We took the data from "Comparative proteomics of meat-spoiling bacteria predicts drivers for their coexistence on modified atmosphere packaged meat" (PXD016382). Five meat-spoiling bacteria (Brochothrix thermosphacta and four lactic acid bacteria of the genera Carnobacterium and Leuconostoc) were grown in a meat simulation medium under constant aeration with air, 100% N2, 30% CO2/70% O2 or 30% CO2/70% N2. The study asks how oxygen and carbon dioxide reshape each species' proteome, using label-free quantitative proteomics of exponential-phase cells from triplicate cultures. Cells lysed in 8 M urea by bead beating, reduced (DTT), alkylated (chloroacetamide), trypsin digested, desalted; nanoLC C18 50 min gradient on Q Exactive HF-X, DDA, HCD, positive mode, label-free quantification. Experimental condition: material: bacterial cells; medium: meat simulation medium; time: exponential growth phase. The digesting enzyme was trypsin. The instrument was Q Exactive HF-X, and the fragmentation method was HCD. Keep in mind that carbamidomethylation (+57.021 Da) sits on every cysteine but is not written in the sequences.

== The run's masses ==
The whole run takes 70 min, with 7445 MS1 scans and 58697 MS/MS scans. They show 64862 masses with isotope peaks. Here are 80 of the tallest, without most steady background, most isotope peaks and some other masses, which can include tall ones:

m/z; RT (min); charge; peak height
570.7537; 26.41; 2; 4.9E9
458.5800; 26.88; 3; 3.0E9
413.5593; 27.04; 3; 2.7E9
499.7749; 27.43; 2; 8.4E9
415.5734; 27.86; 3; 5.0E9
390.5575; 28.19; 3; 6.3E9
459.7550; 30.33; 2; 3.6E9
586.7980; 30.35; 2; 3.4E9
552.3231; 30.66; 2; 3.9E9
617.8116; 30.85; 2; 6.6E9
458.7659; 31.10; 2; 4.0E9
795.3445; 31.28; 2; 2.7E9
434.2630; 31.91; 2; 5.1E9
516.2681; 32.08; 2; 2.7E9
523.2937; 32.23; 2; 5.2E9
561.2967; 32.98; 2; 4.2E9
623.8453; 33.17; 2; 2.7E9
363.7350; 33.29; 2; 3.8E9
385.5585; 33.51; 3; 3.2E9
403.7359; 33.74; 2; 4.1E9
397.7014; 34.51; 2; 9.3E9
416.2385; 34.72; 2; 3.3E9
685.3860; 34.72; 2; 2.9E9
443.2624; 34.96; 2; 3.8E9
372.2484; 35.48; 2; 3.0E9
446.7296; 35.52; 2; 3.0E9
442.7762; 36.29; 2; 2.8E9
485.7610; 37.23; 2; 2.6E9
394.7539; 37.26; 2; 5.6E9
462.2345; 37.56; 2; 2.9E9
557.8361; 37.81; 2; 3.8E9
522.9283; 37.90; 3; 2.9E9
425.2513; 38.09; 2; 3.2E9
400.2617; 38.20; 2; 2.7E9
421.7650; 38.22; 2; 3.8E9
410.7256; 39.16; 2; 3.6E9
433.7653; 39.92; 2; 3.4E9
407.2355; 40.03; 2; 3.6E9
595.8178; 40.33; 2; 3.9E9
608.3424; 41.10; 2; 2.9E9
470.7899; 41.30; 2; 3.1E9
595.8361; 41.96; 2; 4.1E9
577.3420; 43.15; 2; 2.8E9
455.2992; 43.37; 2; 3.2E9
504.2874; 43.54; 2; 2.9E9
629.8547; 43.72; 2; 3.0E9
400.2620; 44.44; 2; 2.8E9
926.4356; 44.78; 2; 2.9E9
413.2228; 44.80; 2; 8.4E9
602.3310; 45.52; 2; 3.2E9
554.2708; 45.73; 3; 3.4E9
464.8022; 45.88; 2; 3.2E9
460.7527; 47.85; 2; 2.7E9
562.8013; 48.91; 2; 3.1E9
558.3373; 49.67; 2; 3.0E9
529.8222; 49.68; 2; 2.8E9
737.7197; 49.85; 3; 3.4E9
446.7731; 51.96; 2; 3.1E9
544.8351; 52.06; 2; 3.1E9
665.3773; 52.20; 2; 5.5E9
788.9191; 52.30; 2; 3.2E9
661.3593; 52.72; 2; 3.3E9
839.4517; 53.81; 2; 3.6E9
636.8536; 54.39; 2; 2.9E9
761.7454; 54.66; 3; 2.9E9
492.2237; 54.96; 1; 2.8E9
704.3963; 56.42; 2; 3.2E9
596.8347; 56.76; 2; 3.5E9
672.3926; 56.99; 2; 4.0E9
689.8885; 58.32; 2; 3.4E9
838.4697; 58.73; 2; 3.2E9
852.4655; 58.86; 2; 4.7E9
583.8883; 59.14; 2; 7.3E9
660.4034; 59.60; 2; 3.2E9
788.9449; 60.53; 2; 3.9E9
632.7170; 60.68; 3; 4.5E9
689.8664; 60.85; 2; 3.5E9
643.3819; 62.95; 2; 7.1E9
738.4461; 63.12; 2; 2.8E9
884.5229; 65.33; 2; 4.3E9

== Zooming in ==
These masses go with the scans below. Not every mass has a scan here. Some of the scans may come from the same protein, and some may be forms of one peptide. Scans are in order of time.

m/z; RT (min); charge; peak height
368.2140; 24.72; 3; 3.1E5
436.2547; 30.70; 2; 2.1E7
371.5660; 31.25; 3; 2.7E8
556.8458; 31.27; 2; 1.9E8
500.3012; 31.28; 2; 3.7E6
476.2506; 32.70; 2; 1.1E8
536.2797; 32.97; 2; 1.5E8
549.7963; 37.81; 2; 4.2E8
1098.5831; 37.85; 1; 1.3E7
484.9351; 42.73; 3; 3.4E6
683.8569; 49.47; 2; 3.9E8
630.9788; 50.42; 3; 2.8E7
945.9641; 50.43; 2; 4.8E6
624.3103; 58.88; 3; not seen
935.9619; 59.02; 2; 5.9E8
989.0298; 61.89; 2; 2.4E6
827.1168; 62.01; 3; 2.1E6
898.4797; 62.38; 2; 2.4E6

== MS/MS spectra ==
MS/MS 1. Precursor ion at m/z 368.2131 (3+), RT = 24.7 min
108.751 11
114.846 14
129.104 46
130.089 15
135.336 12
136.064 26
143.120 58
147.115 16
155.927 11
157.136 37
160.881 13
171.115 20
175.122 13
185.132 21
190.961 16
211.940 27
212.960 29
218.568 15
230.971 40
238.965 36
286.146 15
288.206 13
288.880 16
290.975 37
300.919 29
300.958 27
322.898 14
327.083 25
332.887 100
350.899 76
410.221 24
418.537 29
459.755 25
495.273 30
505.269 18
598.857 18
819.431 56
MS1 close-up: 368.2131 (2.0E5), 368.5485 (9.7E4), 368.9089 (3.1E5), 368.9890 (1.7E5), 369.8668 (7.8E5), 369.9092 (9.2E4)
Rank 1: IAVADKASAEK
Chance of being right: 99%
Runners-up: none
Source protein: peptidylprolyl isomerase (BTBSAS_90081, A0A1D2KYS8)
What each peak is:
- y8, 819.431
- y1-H2O, 129.104
- a2, 157.136
- y10++, 495.273
- y9++, 459.755
- y8++, 410.221
- b2, 185.132
- y5, 505.269
- y1, 147.115
- int(VAD), 286.146
- y1-NH3, 130.089

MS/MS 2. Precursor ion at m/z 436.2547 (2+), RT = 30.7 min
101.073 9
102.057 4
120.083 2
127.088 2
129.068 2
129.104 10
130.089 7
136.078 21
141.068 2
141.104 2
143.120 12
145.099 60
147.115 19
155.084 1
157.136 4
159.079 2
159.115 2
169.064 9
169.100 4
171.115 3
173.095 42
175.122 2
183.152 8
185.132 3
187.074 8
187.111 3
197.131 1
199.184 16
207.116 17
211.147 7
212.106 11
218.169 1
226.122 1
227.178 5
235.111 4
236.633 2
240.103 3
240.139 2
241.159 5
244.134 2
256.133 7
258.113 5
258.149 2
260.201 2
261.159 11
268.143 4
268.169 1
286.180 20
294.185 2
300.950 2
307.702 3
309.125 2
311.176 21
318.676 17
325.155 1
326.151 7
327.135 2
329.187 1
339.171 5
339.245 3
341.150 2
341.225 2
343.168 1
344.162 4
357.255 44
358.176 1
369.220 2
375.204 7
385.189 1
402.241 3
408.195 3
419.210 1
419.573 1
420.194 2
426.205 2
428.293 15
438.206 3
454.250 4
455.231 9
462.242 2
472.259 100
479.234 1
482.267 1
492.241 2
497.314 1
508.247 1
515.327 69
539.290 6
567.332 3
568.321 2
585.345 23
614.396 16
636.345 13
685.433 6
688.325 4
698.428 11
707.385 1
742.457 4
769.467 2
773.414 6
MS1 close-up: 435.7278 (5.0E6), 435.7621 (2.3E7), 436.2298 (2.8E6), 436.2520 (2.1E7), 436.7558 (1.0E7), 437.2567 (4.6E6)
Rank 1: EGAVSAPIK
Chance of being right: 99%
Runners-up: none
Source protein: peptidylprolyl isomerase (BTBSAS_90081, A0A1D2KYS8)
What each peak is:
- y5, 515.327
- y3, 357.255
- y1, 147.115
- y6, 614.396
- y4, 428.293
- y1-H2O, 129.104
- b2-H2O, 169.064
- b2, 187.074
- y1-NH3, 130.089
- int(SAP), 256.133
- y7, 685.433
- b3, 258.113
- b4-H2O, 339.171
- a1, 102.057
- y8, 742.457
- b3-H2O, 240.103
- y3-H2O, 339.245
- y6++, 307.702
- y2, 260.201
- b5-H2O, 426.205
- a2, 159.079
- int(SAPI), 369.220
- int(AVS), 258.149
- int(AVS-H2O), 240.139
- b8-H2O, 707.385
- int(AVSA), 329.187
- y5-H2O, 497.314
Likely interfering peptide: TAIIPNNK/2 at m/z 435.76, with b2 173.095, y2 261.159, b3 286.180, y3 375.204, y4 472.259, y5 585.345, y6 698.428, y7 769.467

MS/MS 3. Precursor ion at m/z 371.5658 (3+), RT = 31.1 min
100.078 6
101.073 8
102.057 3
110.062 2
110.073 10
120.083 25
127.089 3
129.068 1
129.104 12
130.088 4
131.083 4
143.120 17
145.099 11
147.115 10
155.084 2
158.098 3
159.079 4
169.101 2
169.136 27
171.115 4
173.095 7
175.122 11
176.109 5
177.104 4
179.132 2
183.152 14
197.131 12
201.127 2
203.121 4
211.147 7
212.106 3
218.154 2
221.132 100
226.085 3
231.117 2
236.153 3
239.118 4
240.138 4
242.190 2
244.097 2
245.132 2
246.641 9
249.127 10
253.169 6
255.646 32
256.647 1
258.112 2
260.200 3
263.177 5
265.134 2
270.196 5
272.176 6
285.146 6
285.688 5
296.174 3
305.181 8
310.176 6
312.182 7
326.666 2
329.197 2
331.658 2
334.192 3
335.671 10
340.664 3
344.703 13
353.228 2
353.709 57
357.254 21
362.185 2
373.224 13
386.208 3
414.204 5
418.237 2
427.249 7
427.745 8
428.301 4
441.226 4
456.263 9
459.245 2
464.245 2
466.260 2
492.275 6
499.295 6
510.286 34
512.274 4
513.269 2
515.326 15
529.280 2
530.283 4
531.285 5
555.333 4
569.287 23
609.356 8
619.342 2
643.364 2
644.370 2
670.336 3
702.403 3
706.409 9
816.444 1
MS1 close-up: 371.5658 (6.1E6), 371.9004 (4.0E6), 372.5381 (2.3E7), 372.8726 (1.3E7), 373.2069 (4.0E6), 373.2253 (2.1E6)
Against scan 2, the neutral mass is about 241.18 Da heavier. Shared peaks include that scan's y1, y2, y3 and y5. Moved by the same mass: scan 2's b3 to 499.295 (b5 here).
Rank 1: LKEGAVSAPIK
Chance of being right: 90%
Runners-up: none
Source protein: peptidylprolyl isomerase (BTBSAS_90081, A0A1D2KYS8)
What each peak is:
- y3, 357.254
- y5, 515.326
- y1-H2O, 129.104
- y1, 147.115
- y9-NH3++, 427.745
- b9++, 427.249
- b5, 499.295
- y1-NH3, 130.088
- y2, 260.200
- immonium E, 102.057
- y3++, 179.132
- b3-H2O, 353.228
- b2, 242.190
Likely interfering peptide: AVENFVTHAK/3 at m/z 372.54, with b2 171.115, y2 218.154, b4 414.204, y4 456.263, y5 555.333, y6 702.403, y7 816.444

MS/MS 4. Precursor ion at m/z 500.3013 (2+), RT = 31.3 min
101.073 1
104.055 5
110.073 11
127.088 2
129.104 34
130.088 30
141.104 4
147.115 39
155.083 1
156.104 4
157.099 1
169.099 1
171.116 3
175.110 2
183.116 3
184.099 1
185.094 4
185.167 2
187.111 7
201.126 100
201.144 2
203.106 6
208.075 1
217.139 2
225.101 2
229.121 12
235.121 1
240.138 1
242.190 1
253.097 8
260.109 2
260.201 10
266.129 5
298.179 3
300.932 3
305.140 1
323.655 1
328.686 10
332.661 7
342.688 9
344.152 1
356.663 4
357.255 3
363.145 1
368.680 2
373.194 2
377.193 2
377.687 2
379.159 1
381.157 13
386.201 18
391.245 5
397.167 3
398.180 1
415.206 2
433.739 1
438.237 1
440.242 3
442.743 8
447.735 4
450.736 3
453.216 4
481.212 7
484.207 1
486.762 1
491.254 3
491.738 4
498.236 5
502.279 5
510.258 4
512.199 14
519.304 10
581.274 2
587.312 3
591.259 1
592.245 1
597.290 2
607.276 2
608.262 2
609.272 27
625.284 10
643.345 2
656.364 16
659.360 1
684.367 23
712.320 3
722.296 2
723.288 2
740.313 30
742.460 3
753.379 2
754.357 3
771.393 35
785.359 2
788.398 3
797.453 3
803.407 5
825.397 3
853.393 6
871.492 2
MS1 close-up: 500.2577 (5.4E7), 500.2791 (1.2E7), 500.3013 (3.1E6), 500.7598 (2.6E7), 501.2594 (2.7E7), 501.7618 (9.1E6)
Relative to scan 3, this peptide measures about 113.09 Da lighter. Shared peaks include that scan's y1, y2 and y3. Shifted by that mass: that scan's b5 to 386.201 (b4 here).
Rank 1: KEGAVSAPIK
Chance of being right: 99%
Runners-up: none
Source protein: peptidylprolyl isomerase (BTBSAS_90081, A0A1D2KYS8)
What each peak is:
- y1, 147.115
- y1-H2O, 129.104
- y1-NH3, 130.088
- b4, 386.201
- y2, 260.201
- y3, 357.255
- y8, 742.460
- y9, 871.492
- b7, 643.345
- y2-H2O, 242.190
- b2-H2O, 240.138

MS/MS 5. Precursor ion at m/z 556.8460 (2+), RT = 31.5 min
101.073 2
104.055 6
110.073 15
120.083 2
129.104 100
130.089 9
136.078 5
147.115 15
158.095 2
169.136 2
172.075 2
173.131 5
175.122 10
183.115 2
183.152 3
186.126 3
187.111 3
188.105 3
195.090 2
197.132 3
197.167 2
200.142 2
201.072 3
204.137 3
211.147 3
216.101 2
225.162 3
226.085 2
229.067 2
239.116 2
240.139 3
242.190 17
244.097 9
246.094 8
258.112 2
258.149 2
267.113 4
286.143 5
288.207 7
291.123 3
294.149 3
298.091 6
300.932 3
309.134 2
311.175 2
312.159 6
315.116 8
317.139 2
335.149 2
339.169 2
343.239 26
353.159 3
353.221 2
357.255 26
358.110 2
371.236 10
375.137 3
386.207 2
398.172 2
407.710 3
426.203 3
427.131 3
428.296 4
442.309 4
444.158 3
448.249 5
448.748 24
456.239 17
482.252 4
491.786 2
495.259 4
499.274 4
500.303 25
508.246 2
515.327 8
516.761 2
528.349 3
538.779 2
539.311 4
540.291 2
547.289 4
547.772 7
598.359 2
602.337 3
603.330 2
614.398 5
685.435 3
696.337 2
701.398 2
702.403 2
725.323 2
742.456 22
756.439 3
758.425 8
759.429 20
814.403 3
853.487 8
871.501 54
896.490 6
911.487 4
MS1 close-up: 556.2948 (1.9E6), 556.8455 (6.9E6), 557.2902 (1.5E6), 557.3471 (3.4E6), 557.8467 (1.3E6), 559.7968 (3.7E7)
The same neutral mass as scan 3, in a different charge state and at about the same time. Recurring here: scan 3's b2, y1, y3 and y5.
Rank 1: LKEGAVSAPIK
Chance of being right: 99%
Runners-up: none
Source protein: peptidylprolyl isomerase (BTBSAS_90081, A0A1D2KYS8)
What each peak is:
- y1-H2O, 129.104
- y9, 871.501
- y3, 357.255
- a3, 343.239
- y10++, 500.303
- y8, 742.456
- b2, 242.190
- y1, 147.115
- b3, 371.236
- y1-NH3, 130.089
- b9, 853.487
- y5, 515.327
- y6, 614.398
- y4, 428.296
- b2-NH3, 225.162
- b8, 756.439
- y7, 685.435
- int(AVS-H2O), 240.139
- b3-H2O, 353.221
- b6, 598.359
- y10-NH3++, 491.786
- int(EGA), 258.112
- int(AVS), 258.149
- int(KEGA), 386.207

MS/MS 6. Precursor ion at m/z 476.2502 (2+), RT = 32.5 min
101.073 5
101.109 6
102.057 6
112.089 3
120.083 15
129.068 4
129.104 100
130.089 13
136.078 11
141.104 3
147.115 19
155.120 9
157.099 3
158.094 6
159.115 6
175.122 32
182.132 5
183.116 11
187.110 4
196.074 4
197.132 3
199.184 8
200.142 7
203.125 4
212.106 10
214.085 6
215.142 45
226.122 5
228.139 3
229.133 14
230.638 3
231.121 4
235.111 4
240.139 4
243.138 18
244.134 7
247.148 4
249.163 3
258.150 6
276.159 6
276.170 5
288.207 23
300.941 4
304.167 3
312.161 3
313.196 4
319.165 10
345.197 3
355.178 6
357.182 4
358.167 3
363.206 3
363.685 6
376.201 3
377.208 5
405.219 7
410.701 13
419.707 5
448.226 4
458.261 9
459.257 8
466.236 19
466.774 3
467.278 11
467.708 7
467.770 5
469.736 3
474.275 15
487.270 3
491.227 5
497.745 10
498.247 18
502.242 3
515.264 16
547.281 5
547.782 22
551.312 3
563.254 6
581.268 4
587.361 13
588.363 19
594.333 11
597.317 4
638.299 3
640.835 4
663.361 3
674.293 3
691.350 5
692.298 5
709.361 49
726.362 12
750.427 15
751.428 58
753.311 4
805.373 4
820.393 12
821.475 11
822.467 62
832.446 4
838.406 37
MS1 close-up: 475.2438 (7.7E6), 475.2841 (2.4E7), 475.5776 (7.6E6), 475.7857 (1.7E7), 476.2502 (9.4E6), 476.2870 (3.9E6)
Rank 1: LEDKFGDK
Chance of being right: 99%
Runners-up: none
Source protein: peptidylprolyl isomerase (BTBSAS_90081, A0A1D2KYS8)
What each peak is:
- y1-H2O, 129.104
- y6, 709.361
- a2, 215.142
- y7, 838.406
- y4, 466.236
- y1, 147.115
- b2, 243.138
- immonium F, 120.083
- y7-H2O++, 410.701
- y1-NH3, 130.089
- y7-H2O, 820.393
- y5, 594.333
- y3, 319.165
- y2-H2O, 244.134
- immonium E, 102.057
- immonium K, 101.109
- y6-H2O, 691.350
- y7++, 419.707
- y4-H2O, 448.226
- b3, 358.167

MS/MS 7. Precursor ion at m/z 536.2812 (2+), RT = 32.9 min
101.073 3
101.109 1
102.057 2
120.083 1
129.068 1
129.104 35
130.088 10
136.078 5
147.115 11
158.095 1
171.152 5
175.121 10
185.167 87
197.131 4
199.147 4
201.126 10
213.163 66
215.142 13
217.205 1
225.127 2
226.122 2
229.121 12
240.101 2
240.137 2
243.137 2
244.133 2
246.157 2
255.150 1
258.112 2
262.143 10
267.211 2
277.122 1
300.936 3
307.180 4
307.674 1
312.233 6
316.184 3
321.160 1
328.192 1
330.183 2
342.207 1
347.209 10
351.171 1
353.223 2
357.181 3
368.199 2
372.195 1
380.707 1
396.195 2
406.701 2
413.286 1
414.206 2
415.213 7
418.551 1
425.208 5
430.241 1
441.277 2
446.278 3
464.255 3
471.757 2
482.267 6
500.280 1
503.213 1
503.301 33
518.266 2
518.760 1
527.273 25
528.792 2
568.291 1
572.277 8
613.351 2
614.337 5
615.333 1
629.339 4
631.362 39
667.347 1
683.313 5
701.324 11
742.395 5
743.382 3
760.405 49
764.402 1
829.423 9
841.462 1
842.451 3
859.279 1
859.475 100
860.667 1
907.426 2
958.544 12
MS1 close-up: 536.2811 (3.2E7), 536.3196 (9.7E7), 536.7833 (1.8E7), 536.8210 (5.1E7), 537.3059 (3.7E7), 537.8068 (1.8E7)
Rank 1: ELKEFYDK
Chance of being right: 99%
Runners-up: none
Source protein: peptidylprolyl isomerase (BTBSAS_90081, A0A1D2KYS8)
What each peak is:
- y1-H2O, 129.104
- parent-H2O++, 527.273
- a2, 215.142
- y1, 147.115
- y5, 701.324
- y2, 262.143
- y1-NH3, 130.088
- y6, 829.423
- y4, 572.277
- y6++, 415.213
- b4-H2O, 482.267
- y3, 425.208
- y5-H2O, 683.313
- immonium Y, 136.078
- b5-H2O, 629.339
- y6-NH3++, 406.701
- y7++, 471.757
- a1, 102.057
- y2-H2O, 244.133
- b7-H2O, 907.426
- b3-H2O, 353.223
- b2-H2O, 225.127
- b2, 243.137
- b4, 500.280
- immonium K, 101.109
- immonium F, 120.083
Likely interfering peptide: IVVEQGVTAR/2 at m/z 536.32, with y1 175.121, b2 213.163, y2 246.157, b3 312.233, y3 347.209, b4 441.277, y4 446.278, y5 503.301, y6 631.362, y7 760.405, y8 859.475, y9 958.544

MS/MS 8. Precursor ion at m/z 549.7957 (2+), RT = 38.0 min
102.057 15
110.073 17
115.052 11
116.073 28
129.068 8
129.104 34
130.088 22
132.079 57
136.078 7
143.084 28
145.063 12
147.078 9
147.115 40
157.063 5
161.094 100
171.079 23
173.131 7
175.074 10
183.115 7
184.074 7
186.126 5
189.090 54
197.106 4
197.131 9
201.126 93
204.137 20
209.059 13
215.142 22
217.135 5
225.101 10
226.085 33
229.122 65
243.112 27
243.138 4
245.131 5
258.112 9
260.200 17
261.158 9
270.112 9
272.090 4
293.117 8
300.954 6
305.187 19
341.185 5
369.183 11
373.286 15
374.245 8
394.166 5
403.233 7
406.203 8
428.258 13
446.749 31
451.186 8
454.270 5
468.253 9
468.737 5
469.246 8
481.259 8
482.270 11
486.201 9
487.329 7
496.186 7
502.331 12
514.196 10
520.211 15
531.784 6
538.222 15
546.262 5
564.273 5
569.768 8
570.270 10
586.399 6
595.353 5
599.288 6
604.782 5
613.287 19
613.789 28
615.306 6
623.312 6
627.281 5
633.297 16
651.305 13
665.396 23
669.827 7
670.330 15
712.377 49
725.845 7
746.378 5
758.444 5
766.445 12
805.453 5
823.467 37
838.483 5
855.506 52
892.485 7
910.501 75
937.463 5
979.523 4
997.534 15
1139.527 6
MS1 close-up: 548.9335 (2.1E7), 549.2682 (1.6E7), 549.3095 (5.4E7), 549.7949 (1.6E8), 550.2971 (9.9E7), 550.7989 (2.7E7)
Rank 1: TSSGTYEIIK
Chance of being right: 99%
Runners-up: none
Source protein: peptidylprolyl isomerase (BTBSAS_90081, A0A1D2KYS8)
What each peak is:
- a2, 161.094
- y8, 910.501
- b2, 189.090
- y1, 147.115
- y7, 823.467
- y1-H2O, 129.104
- y8-H2O++, 446.749
- b2-H2O, 171.079
- y5, 665.396
- y1-NH3, 130.088
- y2, 260.200
- y3, 373.286
- y9, 997.534
- immonium E, 102.057
- y4, 502.331
- y6, 766.445
- b3-H2O, 258.112
- int(GTYE), 451.186
- int(YEI), 406.203
- y7-H2O++, 403.233
- immonium Y, 136.078
- y8-H2O, 892.485
- y7-H2O, 805.453
- int(TYE), 394.166
- y9-H2O, 979.523
Likely interfering peptide: NQPGDVLLNK/2 at m/z 549.31, with b2 243.112, y2 261.158, y3 374.245, y4 487.329, y5 586.399, y8 855.506

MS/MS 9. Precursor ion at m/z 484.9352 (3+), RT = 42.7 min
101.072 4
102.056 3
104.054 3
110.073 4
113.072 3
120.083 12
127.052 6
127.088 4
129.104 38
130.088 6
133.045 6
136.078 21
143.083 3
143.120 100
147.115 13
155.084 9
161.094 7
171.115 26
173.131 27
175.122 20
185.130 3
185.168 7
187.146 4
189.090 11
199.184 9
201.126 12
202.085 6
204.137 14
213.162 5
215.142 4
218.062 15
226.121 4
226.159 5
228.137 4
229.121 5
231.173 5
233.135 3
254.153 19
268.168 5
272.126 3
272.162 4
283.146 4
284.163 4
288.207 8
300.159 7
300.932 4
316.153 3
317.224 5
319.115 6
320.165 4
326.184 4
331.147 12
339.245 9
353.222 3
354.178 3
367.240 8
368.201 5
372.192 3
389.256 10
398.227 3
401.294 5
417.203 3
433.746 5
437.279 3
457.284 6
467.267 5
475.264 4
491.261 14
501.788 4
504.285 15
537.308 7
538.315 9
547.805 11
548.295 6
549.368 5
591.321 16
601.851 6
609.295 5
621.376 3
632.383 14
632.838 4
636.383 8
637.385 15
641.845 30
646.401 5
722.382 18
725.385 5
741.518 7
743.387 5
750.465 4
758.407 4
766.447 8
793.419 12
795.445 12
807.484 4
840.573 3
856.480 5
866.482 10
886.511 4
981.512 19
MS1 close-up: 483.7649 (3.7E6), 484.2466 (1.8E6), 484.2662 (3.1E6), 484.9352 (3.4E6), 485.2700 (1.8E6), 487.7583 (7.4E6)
Rank 1: GITSIDAYKDTLR
Chance of being right: 99%
Runners-up: none
Source protein: peptidylprolyl isomerase (BTBSAS_90081, A0A1D2KYS8)
What each peak is:
- a2, 143.120
- y11++, 641.845
- int(SI-CO), 173.131
- b2, 171.115
- immonium Y, 136.078
- y1, 175.122
- b3-H2O, 254.153
- y8, 981.512
- y10++, 591.321
- y4, 504.285
- y5, 632.383
- y8++, 491.261
- int(SI), 201.126
- y6, 795.445
- int(TS), 189.090
- y9++, 547.805
- y7, 866.482
- y3, 389.256
- y2, 288.207
- int(TS-CO), 161.094
- int(IDA), 300.159
- y7++, 433.746
- int(ID), 229.121
- int(IT), 215.142
- int(IT-CO), 187.146
- b3, 272.162
- y11-H2O++, 632.838
- b9++, 475.264
- y6++, 398.227
- int(TSID), 417.203
- int(SID), 316.153

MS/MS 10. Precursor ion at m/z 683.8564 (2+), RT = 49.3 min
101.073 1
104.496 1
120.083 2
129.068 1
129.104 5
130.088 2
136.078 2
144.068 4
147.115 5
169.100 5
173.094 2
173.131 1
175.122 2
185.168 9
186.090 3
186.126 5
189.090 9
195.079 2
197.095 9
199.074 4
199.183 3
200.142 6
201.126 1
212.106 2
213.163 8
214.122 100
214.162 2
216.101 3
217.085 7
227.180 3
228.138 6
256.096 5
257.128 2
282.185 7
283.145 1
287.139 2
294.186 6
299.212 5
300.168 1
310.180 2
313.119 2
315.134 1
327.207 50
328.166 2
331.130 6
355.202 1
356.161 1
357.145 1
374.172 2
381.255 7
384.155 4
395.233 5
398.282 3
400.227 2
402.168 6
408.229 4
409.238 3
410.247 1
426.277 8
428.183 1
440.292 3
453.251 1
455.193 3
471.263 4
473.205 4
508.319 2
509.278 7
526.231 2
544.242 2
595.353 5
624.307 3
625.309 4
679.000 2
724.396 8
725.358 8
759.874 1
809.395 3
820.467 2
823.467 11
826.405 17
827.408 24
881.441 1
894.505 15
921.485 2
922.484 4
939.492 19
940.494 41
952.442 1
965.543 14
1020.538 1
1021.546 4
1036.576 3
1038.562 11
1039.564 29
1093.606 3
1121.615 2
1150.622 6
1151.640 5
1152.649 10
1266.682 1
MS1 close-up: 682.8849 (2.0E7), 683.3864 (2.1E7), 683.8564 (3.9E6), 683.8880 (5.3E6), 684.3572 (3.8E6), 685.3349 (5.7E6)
Rank 1: DTGGAAAVESLTFK
Chance of being right: 99%
Runners-up: none
Source protein: peptidylprolyl isomerase (BTBSAS_90081, A0A1D2KYS8)
What each peak is:
- y8, 894.505
- y9, 965.543
- y7, 823.467
- a2, 189.090
- y6, 724.396
- b2, 217.085
- b5, 402.168
- y2, 294.186
- y12, 1150.622
- b4, 331.130
- y5, 595.353
- b3-H2O, 256.096
- y1-H2O, 129.104
- y3, 395.233
- y1, 147.115
- b2-H2O, 199.074
- b6, 473.205
- b5-H2O, 384.155
- y10, 1036.576
- int(GGA), 186.090
- b6-H2O, 455.193
- int(TGG), 216.101
- y11, 1093.606
- y1-NH3, 130.088
- b7, 544.242
- immonium F, 120.083
- a5, 374.172
- int(GGAA), 257.128
- b4-H2O, 313.119
- int(TGGA), 287.139
- b7-H2O, 526.231
- y4, 508.319
Likely interfering peptide: VNIVLTTDTNFK/2 at m/z 682.89, with b2 214.122, b3 327.207, y3 408.229, b4 426.277, y4 509.278, y5 624.307, y6 725.358, y7 826.405, y8 939.492, y9 1038.562, y10 1151.640

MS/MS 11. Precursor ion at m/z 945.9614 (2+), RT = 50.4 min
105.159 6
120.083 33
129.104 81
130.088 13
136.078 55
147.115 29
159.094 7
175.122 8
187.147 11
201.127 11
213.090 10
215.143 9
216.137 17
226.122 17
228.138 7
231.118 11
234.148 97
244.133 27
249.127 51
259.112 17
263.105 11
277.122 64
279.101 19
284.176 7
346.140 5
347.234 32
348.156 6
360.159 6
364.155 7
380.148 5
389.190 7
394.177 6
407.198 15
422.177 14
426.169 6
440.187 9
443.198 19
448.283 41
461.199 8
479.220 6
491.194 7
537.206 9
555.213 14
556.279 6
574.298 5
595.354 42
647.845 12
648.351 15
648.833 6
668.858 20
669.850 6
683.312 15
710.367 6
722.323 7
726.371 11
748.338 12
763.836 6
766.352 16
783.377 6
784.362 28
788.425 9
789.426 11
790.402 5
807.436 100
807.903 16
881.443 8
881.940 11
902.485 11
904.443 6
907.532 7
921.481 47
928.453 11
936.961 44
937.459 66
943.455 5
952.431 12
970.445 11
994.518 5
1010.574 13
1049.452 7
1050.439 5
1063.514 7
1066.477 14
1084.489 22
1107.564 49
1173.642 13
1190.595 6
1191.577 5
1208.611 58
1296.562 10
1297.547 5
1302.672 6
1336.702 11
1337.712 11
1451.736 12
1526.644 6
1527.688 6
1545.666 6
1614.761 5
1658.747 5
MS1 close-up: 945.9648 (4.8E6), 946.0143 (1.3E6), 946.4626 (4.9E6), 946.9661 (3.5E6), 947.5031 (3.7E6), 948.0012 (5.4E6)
Rank 1: EFYDKTWNPDFTISK
Chance of being right: 99%
Runners-up: none
Source protein: peptidylprolyl isomerase (BTBSAS_90081, A0A1D2KYS8)
What each peak is:
- y7, 807.436
- y2, 234.148
- y1-H2O, 129.104
- parent-H2O++ 13C, 937.459
- b2, 277.122
- y10, 1208.611
- immonium Y, 136.078
- a2, 249.127
- y9, 1107.564
- y8, 921.481
- parent-H2O++, 936.961
- y5, 595.354
- y4, 448.283
- immonium F, 120.083
- y3, 347.234
- y1, 147.115
- b6, 784.362
- int(DK), 244.133
- b8, 1084.489
- y11++, 668.858
- int(YD), 279.101
- y2-H2O, 216.137
- b2-H2O, 259.112
- y13++, 807.903
- b6-H2O, 766.352
- int(YDK), 407.198
- b5, 683.312
- b4, 555.213
- b8-H2O, 1066.477
- b3-H2O, 422.177
- y1-NH3, 130.088
- y12, 1451.736
- b7-H2O, 952.431
- y11 13C, 1337.712
- int(IS), 201.127
- b7, 970.445
- int(DF), 263.105
- y12++, 726.371
- y7-H2O, 789.426
- y11, 1336.702
- int(TI-CO), 187.147
- y14++ 13C, 881.940
- int(PD), 213.090
- b10, 1296.562
- int(TI), 215.143
- b3, 440.187
- b4-H2O, 537.206
- y14++, 881.443
- immonium W, 159.094
- b11++, 722.323
- int(DFT), 364.155
- int(PDF), 360.159
- y10-H2O, 1190.595
- b12-H2O++, 763.836
- int(FYD), 426.169
- int(PDFTI), 574.298
- y10-NH3, 1191.577
- y7-NH3, 790.402

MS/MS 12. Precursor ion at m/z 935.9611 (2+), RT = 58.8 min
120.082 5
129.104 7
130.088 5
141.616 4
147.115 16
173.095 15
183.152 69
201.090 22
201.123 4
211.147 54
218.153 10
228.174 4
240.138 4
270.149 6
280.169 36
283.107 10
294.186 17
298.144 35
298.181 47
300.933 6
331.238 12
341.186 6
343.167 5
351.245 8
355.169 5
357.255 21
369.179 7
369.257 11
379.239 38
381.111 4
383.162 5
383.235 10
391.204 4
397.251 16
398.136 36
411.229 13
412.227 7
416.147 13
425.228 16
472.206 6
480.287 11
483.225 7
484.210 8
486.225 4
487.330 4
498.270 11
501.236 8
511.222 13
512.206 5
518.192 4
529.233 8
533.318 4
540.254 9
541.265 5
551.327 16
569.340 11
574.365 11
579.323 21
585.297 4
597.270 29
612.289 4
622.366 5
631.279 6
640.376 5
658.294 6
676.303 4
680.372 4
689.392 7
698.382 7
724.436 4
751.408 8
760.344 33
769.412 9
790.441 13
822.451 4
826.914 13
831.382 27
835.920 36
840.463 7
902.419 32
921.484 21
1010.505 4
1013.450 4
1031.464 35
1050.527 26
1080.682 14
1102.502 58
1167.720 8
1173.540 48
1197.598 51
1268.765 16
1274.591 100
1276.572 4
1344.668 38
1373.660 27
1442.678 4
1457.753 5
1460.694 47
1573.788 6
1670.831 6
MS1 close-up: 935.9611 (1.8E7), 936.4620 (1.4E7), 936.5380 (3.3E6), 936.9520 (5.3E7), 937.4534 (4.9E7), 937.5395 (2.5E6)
Rank 1: AEPLSVTAAEAAYGDMFK
Chance of being right: 99%
Runners-up: none
Source protein: peptidylprolyl isomerase (BTBSAS_90081, A0A1D2KYS8)
What each peak is:
- y12, 1274.591
- int(PL-CO), 183.152
- y10, 1102.502
- int(PL), 211.147
- y11, 1173.540
- int(PLS), 298.181
- y14, 1460.694
- int(PLS-H2O), 280.169
- y16++, 835.920
- y9, 1031.464
- b3, 298.144
- y6, 760.344
- y8, 902.419
- y13, 1373.660
- y7, 831.382
- b2, 201.090
- b6-H2O, 579.323
- y2, 294.186
- y1, 147.115
- y3, 425.228
- int(PLSV), 397.251
- a2, 173.095
- y16-H2O++, 826.914
- b4, 411.229
- int(PLSVTA), 569.340
- a4, 383.235
- y4, 540.254
- b8, 769.412
- b8-H2O, 751.408
- b7, 698.382
- y1-H2O, 129.104
- b9, 840.463
- a3, 270.149
- y16, 1670.831
- y15, 1573.788
- y1-NH3, 130.088
- immonium F, 120.082
- int(AAEA), 343.167
- b7-H2O, 680.372
- y14-H2O, 1442.678
- b9-H2O, 822.451
- y9-H2O, 1013.450
Likely interfering peptide: EGNDLFFEMTDSGVIAK/2 at m/z 936.95, with y2 218.153, y3 331.238, b4 416.147, y5 487.330, b5 529.233, y6 574.365, b6 676.303, y7 689.392, y8 790.441, y9 921.484, y10 1050.527, y11 1197.598, y12 1344.668, y13 1457.753

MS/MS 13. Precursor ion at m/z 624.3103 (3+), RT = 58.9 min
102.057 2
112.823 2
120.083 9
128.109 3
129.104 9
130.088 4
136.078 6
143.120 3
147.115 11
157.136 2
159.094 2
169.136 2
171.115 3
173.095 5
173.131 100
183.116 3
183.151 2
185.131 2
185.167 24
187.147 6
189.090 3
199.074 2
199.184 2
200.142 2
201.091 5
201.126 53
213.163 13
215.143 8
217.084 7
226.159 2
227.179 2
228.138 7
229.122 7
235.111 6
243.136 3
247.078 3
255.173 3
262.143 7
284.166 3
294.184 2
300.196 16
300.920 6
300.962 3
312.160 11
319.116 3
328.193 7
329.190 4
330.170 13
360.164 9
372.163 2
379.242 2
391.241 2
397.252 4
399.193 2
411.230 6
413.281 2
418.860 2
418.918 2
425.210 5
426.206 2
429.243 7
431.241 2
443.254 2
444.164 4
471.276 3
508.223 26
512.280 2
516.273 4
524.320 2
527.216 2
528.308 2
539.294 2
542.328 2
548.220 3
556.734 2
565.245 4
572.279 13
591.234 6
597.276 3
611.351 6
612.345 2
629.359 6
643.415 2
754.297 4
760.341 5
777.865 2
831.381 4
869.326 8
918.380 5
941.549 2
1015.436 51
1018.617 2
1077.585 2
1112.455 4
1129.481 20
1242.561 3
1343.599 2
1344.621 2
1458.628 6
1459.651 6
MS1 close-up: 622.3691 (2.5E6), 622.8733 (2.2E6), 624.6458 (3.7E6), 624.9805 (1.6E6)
Same neutral mass as scan 12, in a different charge state and at about the same time. The peaks in common include that scan's b2, b4, y1, y2, y6 and y7.
Rank 1: AEPLSVTAAEAAYGDMFK
Chance of being right: 90%
Runners-up: none
Source protein: peptidylprolyl isomerase (BTBSAS_90081, A0A1D2KYS8)
What each peak is:
- y1, 147.115
- immonium F, 120.083
- y1-H2O, 129.104
- immonium Y, 136.078
- b4, 411.230
- b2, 201.091
- a2, 173.095
- y6, 760.341
- y1-NH3, 130.088
- y7, 831.381
- y5, 597.276
- y2, 294.184
- immonium E, 102.057
- y6-NH3++, 372.163

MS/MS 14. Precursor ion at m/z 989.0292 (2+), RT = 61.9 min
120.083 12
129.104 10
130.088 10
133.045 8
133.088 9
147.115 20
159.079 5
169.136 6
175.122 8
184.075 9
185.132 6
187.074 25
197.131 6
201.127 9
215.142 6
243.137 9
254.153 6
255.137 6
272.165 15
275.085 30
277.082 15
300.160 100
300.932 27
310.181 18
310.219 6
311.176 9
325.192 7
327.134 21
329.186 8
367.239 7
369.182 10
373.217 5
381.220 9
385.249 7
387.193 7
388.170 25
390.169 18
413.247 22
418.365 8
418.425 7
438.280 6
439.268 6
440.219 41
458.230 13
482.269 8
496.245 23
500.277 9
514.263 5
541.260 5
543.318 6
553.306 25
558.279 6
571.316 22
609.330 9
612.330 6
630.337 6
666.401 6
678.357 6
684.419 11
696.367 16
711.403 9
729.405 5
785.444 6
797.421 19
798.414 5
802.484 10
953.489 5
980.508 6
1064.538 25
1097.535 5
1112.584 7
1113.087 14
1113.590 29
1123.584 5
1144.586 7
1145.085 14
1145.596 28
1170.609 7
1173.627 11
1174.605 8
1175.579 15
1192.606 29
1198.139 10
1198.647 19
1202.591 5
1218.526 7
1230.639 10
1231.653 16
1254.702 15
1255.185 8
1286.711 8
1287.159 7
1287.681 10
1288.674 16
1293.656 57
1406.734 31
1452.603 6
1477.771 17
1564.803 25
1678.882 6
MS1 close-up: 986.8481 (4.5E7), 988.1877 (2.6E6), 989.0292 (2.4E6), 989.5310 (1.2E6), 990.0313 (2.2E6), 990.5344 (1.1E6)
Rank 1: DALLSALTQN[-17.0265]GITSIDAYK
Chance of being right: 70%
Runners-up: none
Source protein: peptidylprolyl isomerase (BTBSAS_90081, A0A1D2KYS8), if the peptide is right
What each peak is:
- b3, 300.160
- y12, 1293.656
- int(LTQN[-17.0265]), 440.219
- y13, 1406.734
- y11, 1192.606
- b2, 187.074
- b6-H2O, 553.306
- y10, 1064.538
- y15, 1564.803
- y4, 496.245
- b4, 413.247
- b6, 571.316
- int(TQN[-17.0265]), 327.134
- y1, 147.115
- y7, 797.421
- y2, 310.181
- y14, 1477.771
- y6, 696.367
- y11-NH3, 1175.579
- a3, 272.165
- y1-H2O, 129.104
- y1-NH3, 130.088
- int(N[-17.0265]GIT), 369.182
- b5, 500.277
- y5, 609.330
- y3, 381.220
- int(LS), 201.127
- y11-H2O, 1174.605
- b5-H2O, 482.269
- a4, 385.249
- int(SIDA), 387.193
- int(AL), 185.132
- b8, 785.444
- a6, 543.318
- parent-NH3++, 980.508
- int(LT-H2O), 197.131
- int(LT), 215.142
- y6-H2O, 678.357
- a2, 159.079

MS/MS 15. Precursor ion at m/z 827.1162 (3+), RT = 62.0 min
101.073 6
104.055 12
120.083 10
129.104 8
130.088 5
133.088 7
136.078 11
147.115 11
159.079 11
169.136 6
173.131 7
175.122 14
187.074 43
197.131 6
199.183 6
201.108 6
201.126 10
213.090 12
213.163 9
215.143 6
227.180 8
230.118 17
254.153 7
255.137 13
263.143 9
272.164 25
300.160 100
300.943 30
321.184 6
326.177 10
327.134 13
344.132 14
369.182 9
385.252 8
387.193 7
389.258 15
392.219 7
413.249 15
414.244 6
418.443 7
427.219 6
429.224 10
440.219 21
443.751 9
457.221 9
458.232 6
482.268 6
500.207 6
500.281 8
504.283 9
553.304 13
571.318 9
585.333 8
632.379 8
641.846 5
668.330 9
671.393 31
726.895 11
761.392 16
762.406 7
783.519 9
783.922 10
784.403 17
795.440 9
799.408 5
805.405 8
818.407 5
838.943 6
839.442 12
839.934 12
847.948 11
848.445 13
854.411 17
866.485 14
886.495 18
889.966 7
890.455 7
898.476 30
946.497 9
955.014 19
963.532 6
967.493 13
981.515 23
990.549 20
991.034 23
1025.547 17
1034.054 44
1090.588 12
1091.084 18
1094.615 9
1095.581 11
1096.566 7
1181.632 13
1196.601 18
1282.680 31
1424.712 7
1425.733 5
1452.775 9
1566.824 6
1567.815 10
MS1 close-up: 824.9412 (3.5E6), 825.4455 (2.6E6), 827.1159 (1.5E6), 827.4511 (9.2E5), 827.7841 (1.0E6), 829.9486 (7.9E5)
Compared with scan 9, the neutral mass is about 1026.54 Da heavier. Shared peaks include that scan's y1, y3, y4, y5, y6, y7, y8 and y11++.
Rank 1: DALLSALTQNGITSIDAYKDTLR
Chance of being right: 99%
Runners-up: none
Source protein: peptidylprolyl isomerase (BTBSAS_90081, A0A1D2KYS8)
What each peak is:
- b3, 300.160
- y19++, 1034.054
- b2, 187.074
- y11, 1282.680
- y16++, 898.476
- a3, 272.164
- y8, 981.515
- y18++, 990.549
- y17++, 955.014
- y20++ 13C, 1091.084
- int(TQ), 230.118
- y19-NH3++, 1025.547
- y3, 389.258
- b4, 413.249
- y7, 866.485
- y1, 175.122
- y15++ 13C, 848.445
- y10, 1181.632
- b6-H2O, 553.304
- y15-NH3++, 839.442
- y20++, 1090.588
- y13++, 726.895
- immonium Y, 136.078
- a2, 159.079
- y15++, 847.948
- y14 13C, 1567.815
- y14++, 783.922
- int(LS), 201.126
- y4, 504.283
- y9, 1094.615
- y13, 1452.775
- b6, 571.318
- y6, 795.440
- y17-NH3++, 946.497
- a4, 385.252
- int(LL), 227.180
- b5, 500.281
- y5, 632.379
- int(LS-CO), 173.131
- int(SIDA), 387.193
- y16-NH3++, 889.966
- b21++, 1096.566
- int(LL-CO), 199.183
- immonium Q, 101.073
- int(LT), 215.143
- b5-H2O, 482.268
- int(LT-H2O), 197.131
- y14, 1566.824
- y15-H2O++, 838.943
- y11++, 641.846
Likely interfering peptide: MPDITQIWFEASSK/2 at m/z 826.91, with y1 147.115, y3 321.184, b3 344.132, y4 392.219, b4 457.221, y6 668.330, b7 799.408, y7 854.411

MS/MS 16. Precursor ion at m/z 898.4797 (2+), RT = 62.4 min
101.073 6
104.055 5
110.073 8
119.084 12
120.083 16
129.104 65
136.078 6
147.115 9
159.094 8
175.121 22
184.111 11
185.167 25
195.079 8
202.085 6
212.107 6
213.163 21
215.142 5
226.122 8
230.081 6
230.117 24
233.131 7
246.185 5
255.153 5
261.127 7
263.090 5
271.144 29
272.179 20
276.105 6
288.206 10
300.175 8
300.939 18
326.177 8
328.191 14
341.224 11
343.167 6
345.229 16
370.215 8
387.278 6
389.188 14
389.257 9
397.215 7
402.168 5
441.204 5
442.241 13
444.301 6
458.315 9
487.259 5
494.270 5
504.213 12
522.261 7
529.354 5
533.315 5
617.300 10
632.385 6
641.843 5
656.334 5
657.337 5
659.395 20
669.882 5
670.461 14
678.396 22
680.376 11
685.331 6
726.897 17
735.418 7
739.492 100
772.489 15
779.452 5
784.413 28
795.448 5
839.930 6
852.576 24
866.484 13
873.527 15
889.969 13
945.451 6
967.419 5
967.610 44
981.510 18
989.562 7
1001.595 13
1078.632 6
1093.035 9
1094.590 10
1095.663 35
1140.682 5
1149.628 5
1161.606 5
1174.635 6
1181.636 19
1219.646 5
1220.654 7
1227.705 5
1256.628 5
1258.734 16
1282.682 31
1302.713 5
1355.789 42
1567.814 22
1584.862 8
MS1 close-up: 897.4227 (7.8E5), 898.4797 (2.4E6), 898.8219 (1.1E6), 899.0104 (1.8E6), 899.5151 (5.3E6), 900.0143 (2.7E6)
Relative to scan 9, the neutral mass is about 343.16 Da heavier. Shared peaks include scan 9's y1, y2, y3, y5, y6, y7, y8 and y11++.
Rank 1: TQNGITSIDAYKDTLR
Chance of being right: 99%
Runners-up: none
Source protein: peptidylprolyl isomerase (BTBSAS_90081, A0A1D2KYS8)
What each peak is:
- y11, 1282.682
- b2, 230.117
- y1, 175.121
- y10, 1181.636
- y8, 981.510
- y13++, 726.897
- parent-NH3++, 889.969
- y7, 866.484
- y2, 288.206
- y9, 1094.590
- y3, 389.257
- y5, 632.385
- immonium Q, 101.073
- immonium Y, 136.078
- b2-H2O, 212.107
- b7-NH3, 685.331
- y11++, 641.843
- y4-NH3, 487.259
- y6, 795.448

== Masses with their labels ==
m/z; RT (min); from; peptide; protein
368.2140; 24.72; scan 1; IAVADKASAEK; peptidylprolyl isomerase (A0A1D2KYS8)
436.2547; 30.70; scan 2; EGAVSAPIK; peptidylprolyl isomerase (A0A1D2KYS8)
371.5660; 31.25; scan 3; LKEGAVSAPIK; peptidylprolyl isomerase (A0A1D2KYS8)
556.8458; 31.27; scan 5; LKEGAVSAPIK; peptidylprolyl isomerase (A0A1D2KYS8)
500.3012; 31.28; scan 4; KEGAVSAPIK; peptidylprolyl isomerase (A0A1D2KYS8)
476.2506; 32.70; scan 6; LEDKFGDK; peptidylprolyl isomerase (A0A1D2KYS8)
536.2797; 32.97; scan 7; ELKEFYDK; peptidylprolyl isomerase (A0A1D2KYS8)
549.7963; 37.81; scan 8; TSSGTYEIIK; peptidylprolyl isomerase (A0A1D2KYS8)
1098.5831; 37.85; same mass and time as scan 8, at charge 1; TSSGTYEIIK; peptidylprolyl isomerase (A0A1D2KYS8)
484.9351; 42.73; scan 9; GITSIDAYKDTLR; peptidylprolyl isomerase (A0A1D2KYS8)
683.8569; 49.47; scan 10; DTGGAAAVESLTFK; peptidylprolyl isomerase (A0A1D2KYS8)
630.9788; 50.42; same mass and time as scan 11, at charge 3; EFYDKTWNPDFTISK; peptidylprolyl isomerase (A0A1D2KYS8)
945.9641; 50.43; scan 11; EFYDKTWNPDFTISK; peptidylprolyl isomerase (A0A1D2KYS8)
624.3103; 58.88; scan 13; AEPLSVTAAEAAYGDMFK; peptidylprolyl isomerase (A0A1D2KYS8)
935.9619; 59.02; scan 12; AEPLSVTAAEAAYGDMFK; peptidylprolyl isomerase (A0A1D2KYS8)
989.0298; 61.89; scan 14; DALLSALTQN[-17.0265]GITSIDAYK (uncertain); peptidylprolyl isomerase (A0A1D2KYS8), if the peptide is right
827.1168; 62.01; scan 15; DALLSALTQNGITSIDAYKDTLR; peptidylprolyl isomerase (A0A1D2KYS8)
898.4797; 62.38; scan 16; TQNGITSIDAYKDTLR; peptidylprolyl isomerase (A0A1D2KYS8)

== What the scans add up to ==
- Scans 1, 2, 3, 4, 5, 6, 7, 8, 9, 10, 11, 12, 13, 15 and 16: 13 peptides of peptidylprolyl isomerase (BTBSAS_90081, A0A1D2KYS8). These scans cover residues 53-66, 69-76, 97-119, 138-166, 197-214 and 219-239 of its 305 residues. Scan 14 may belong here too.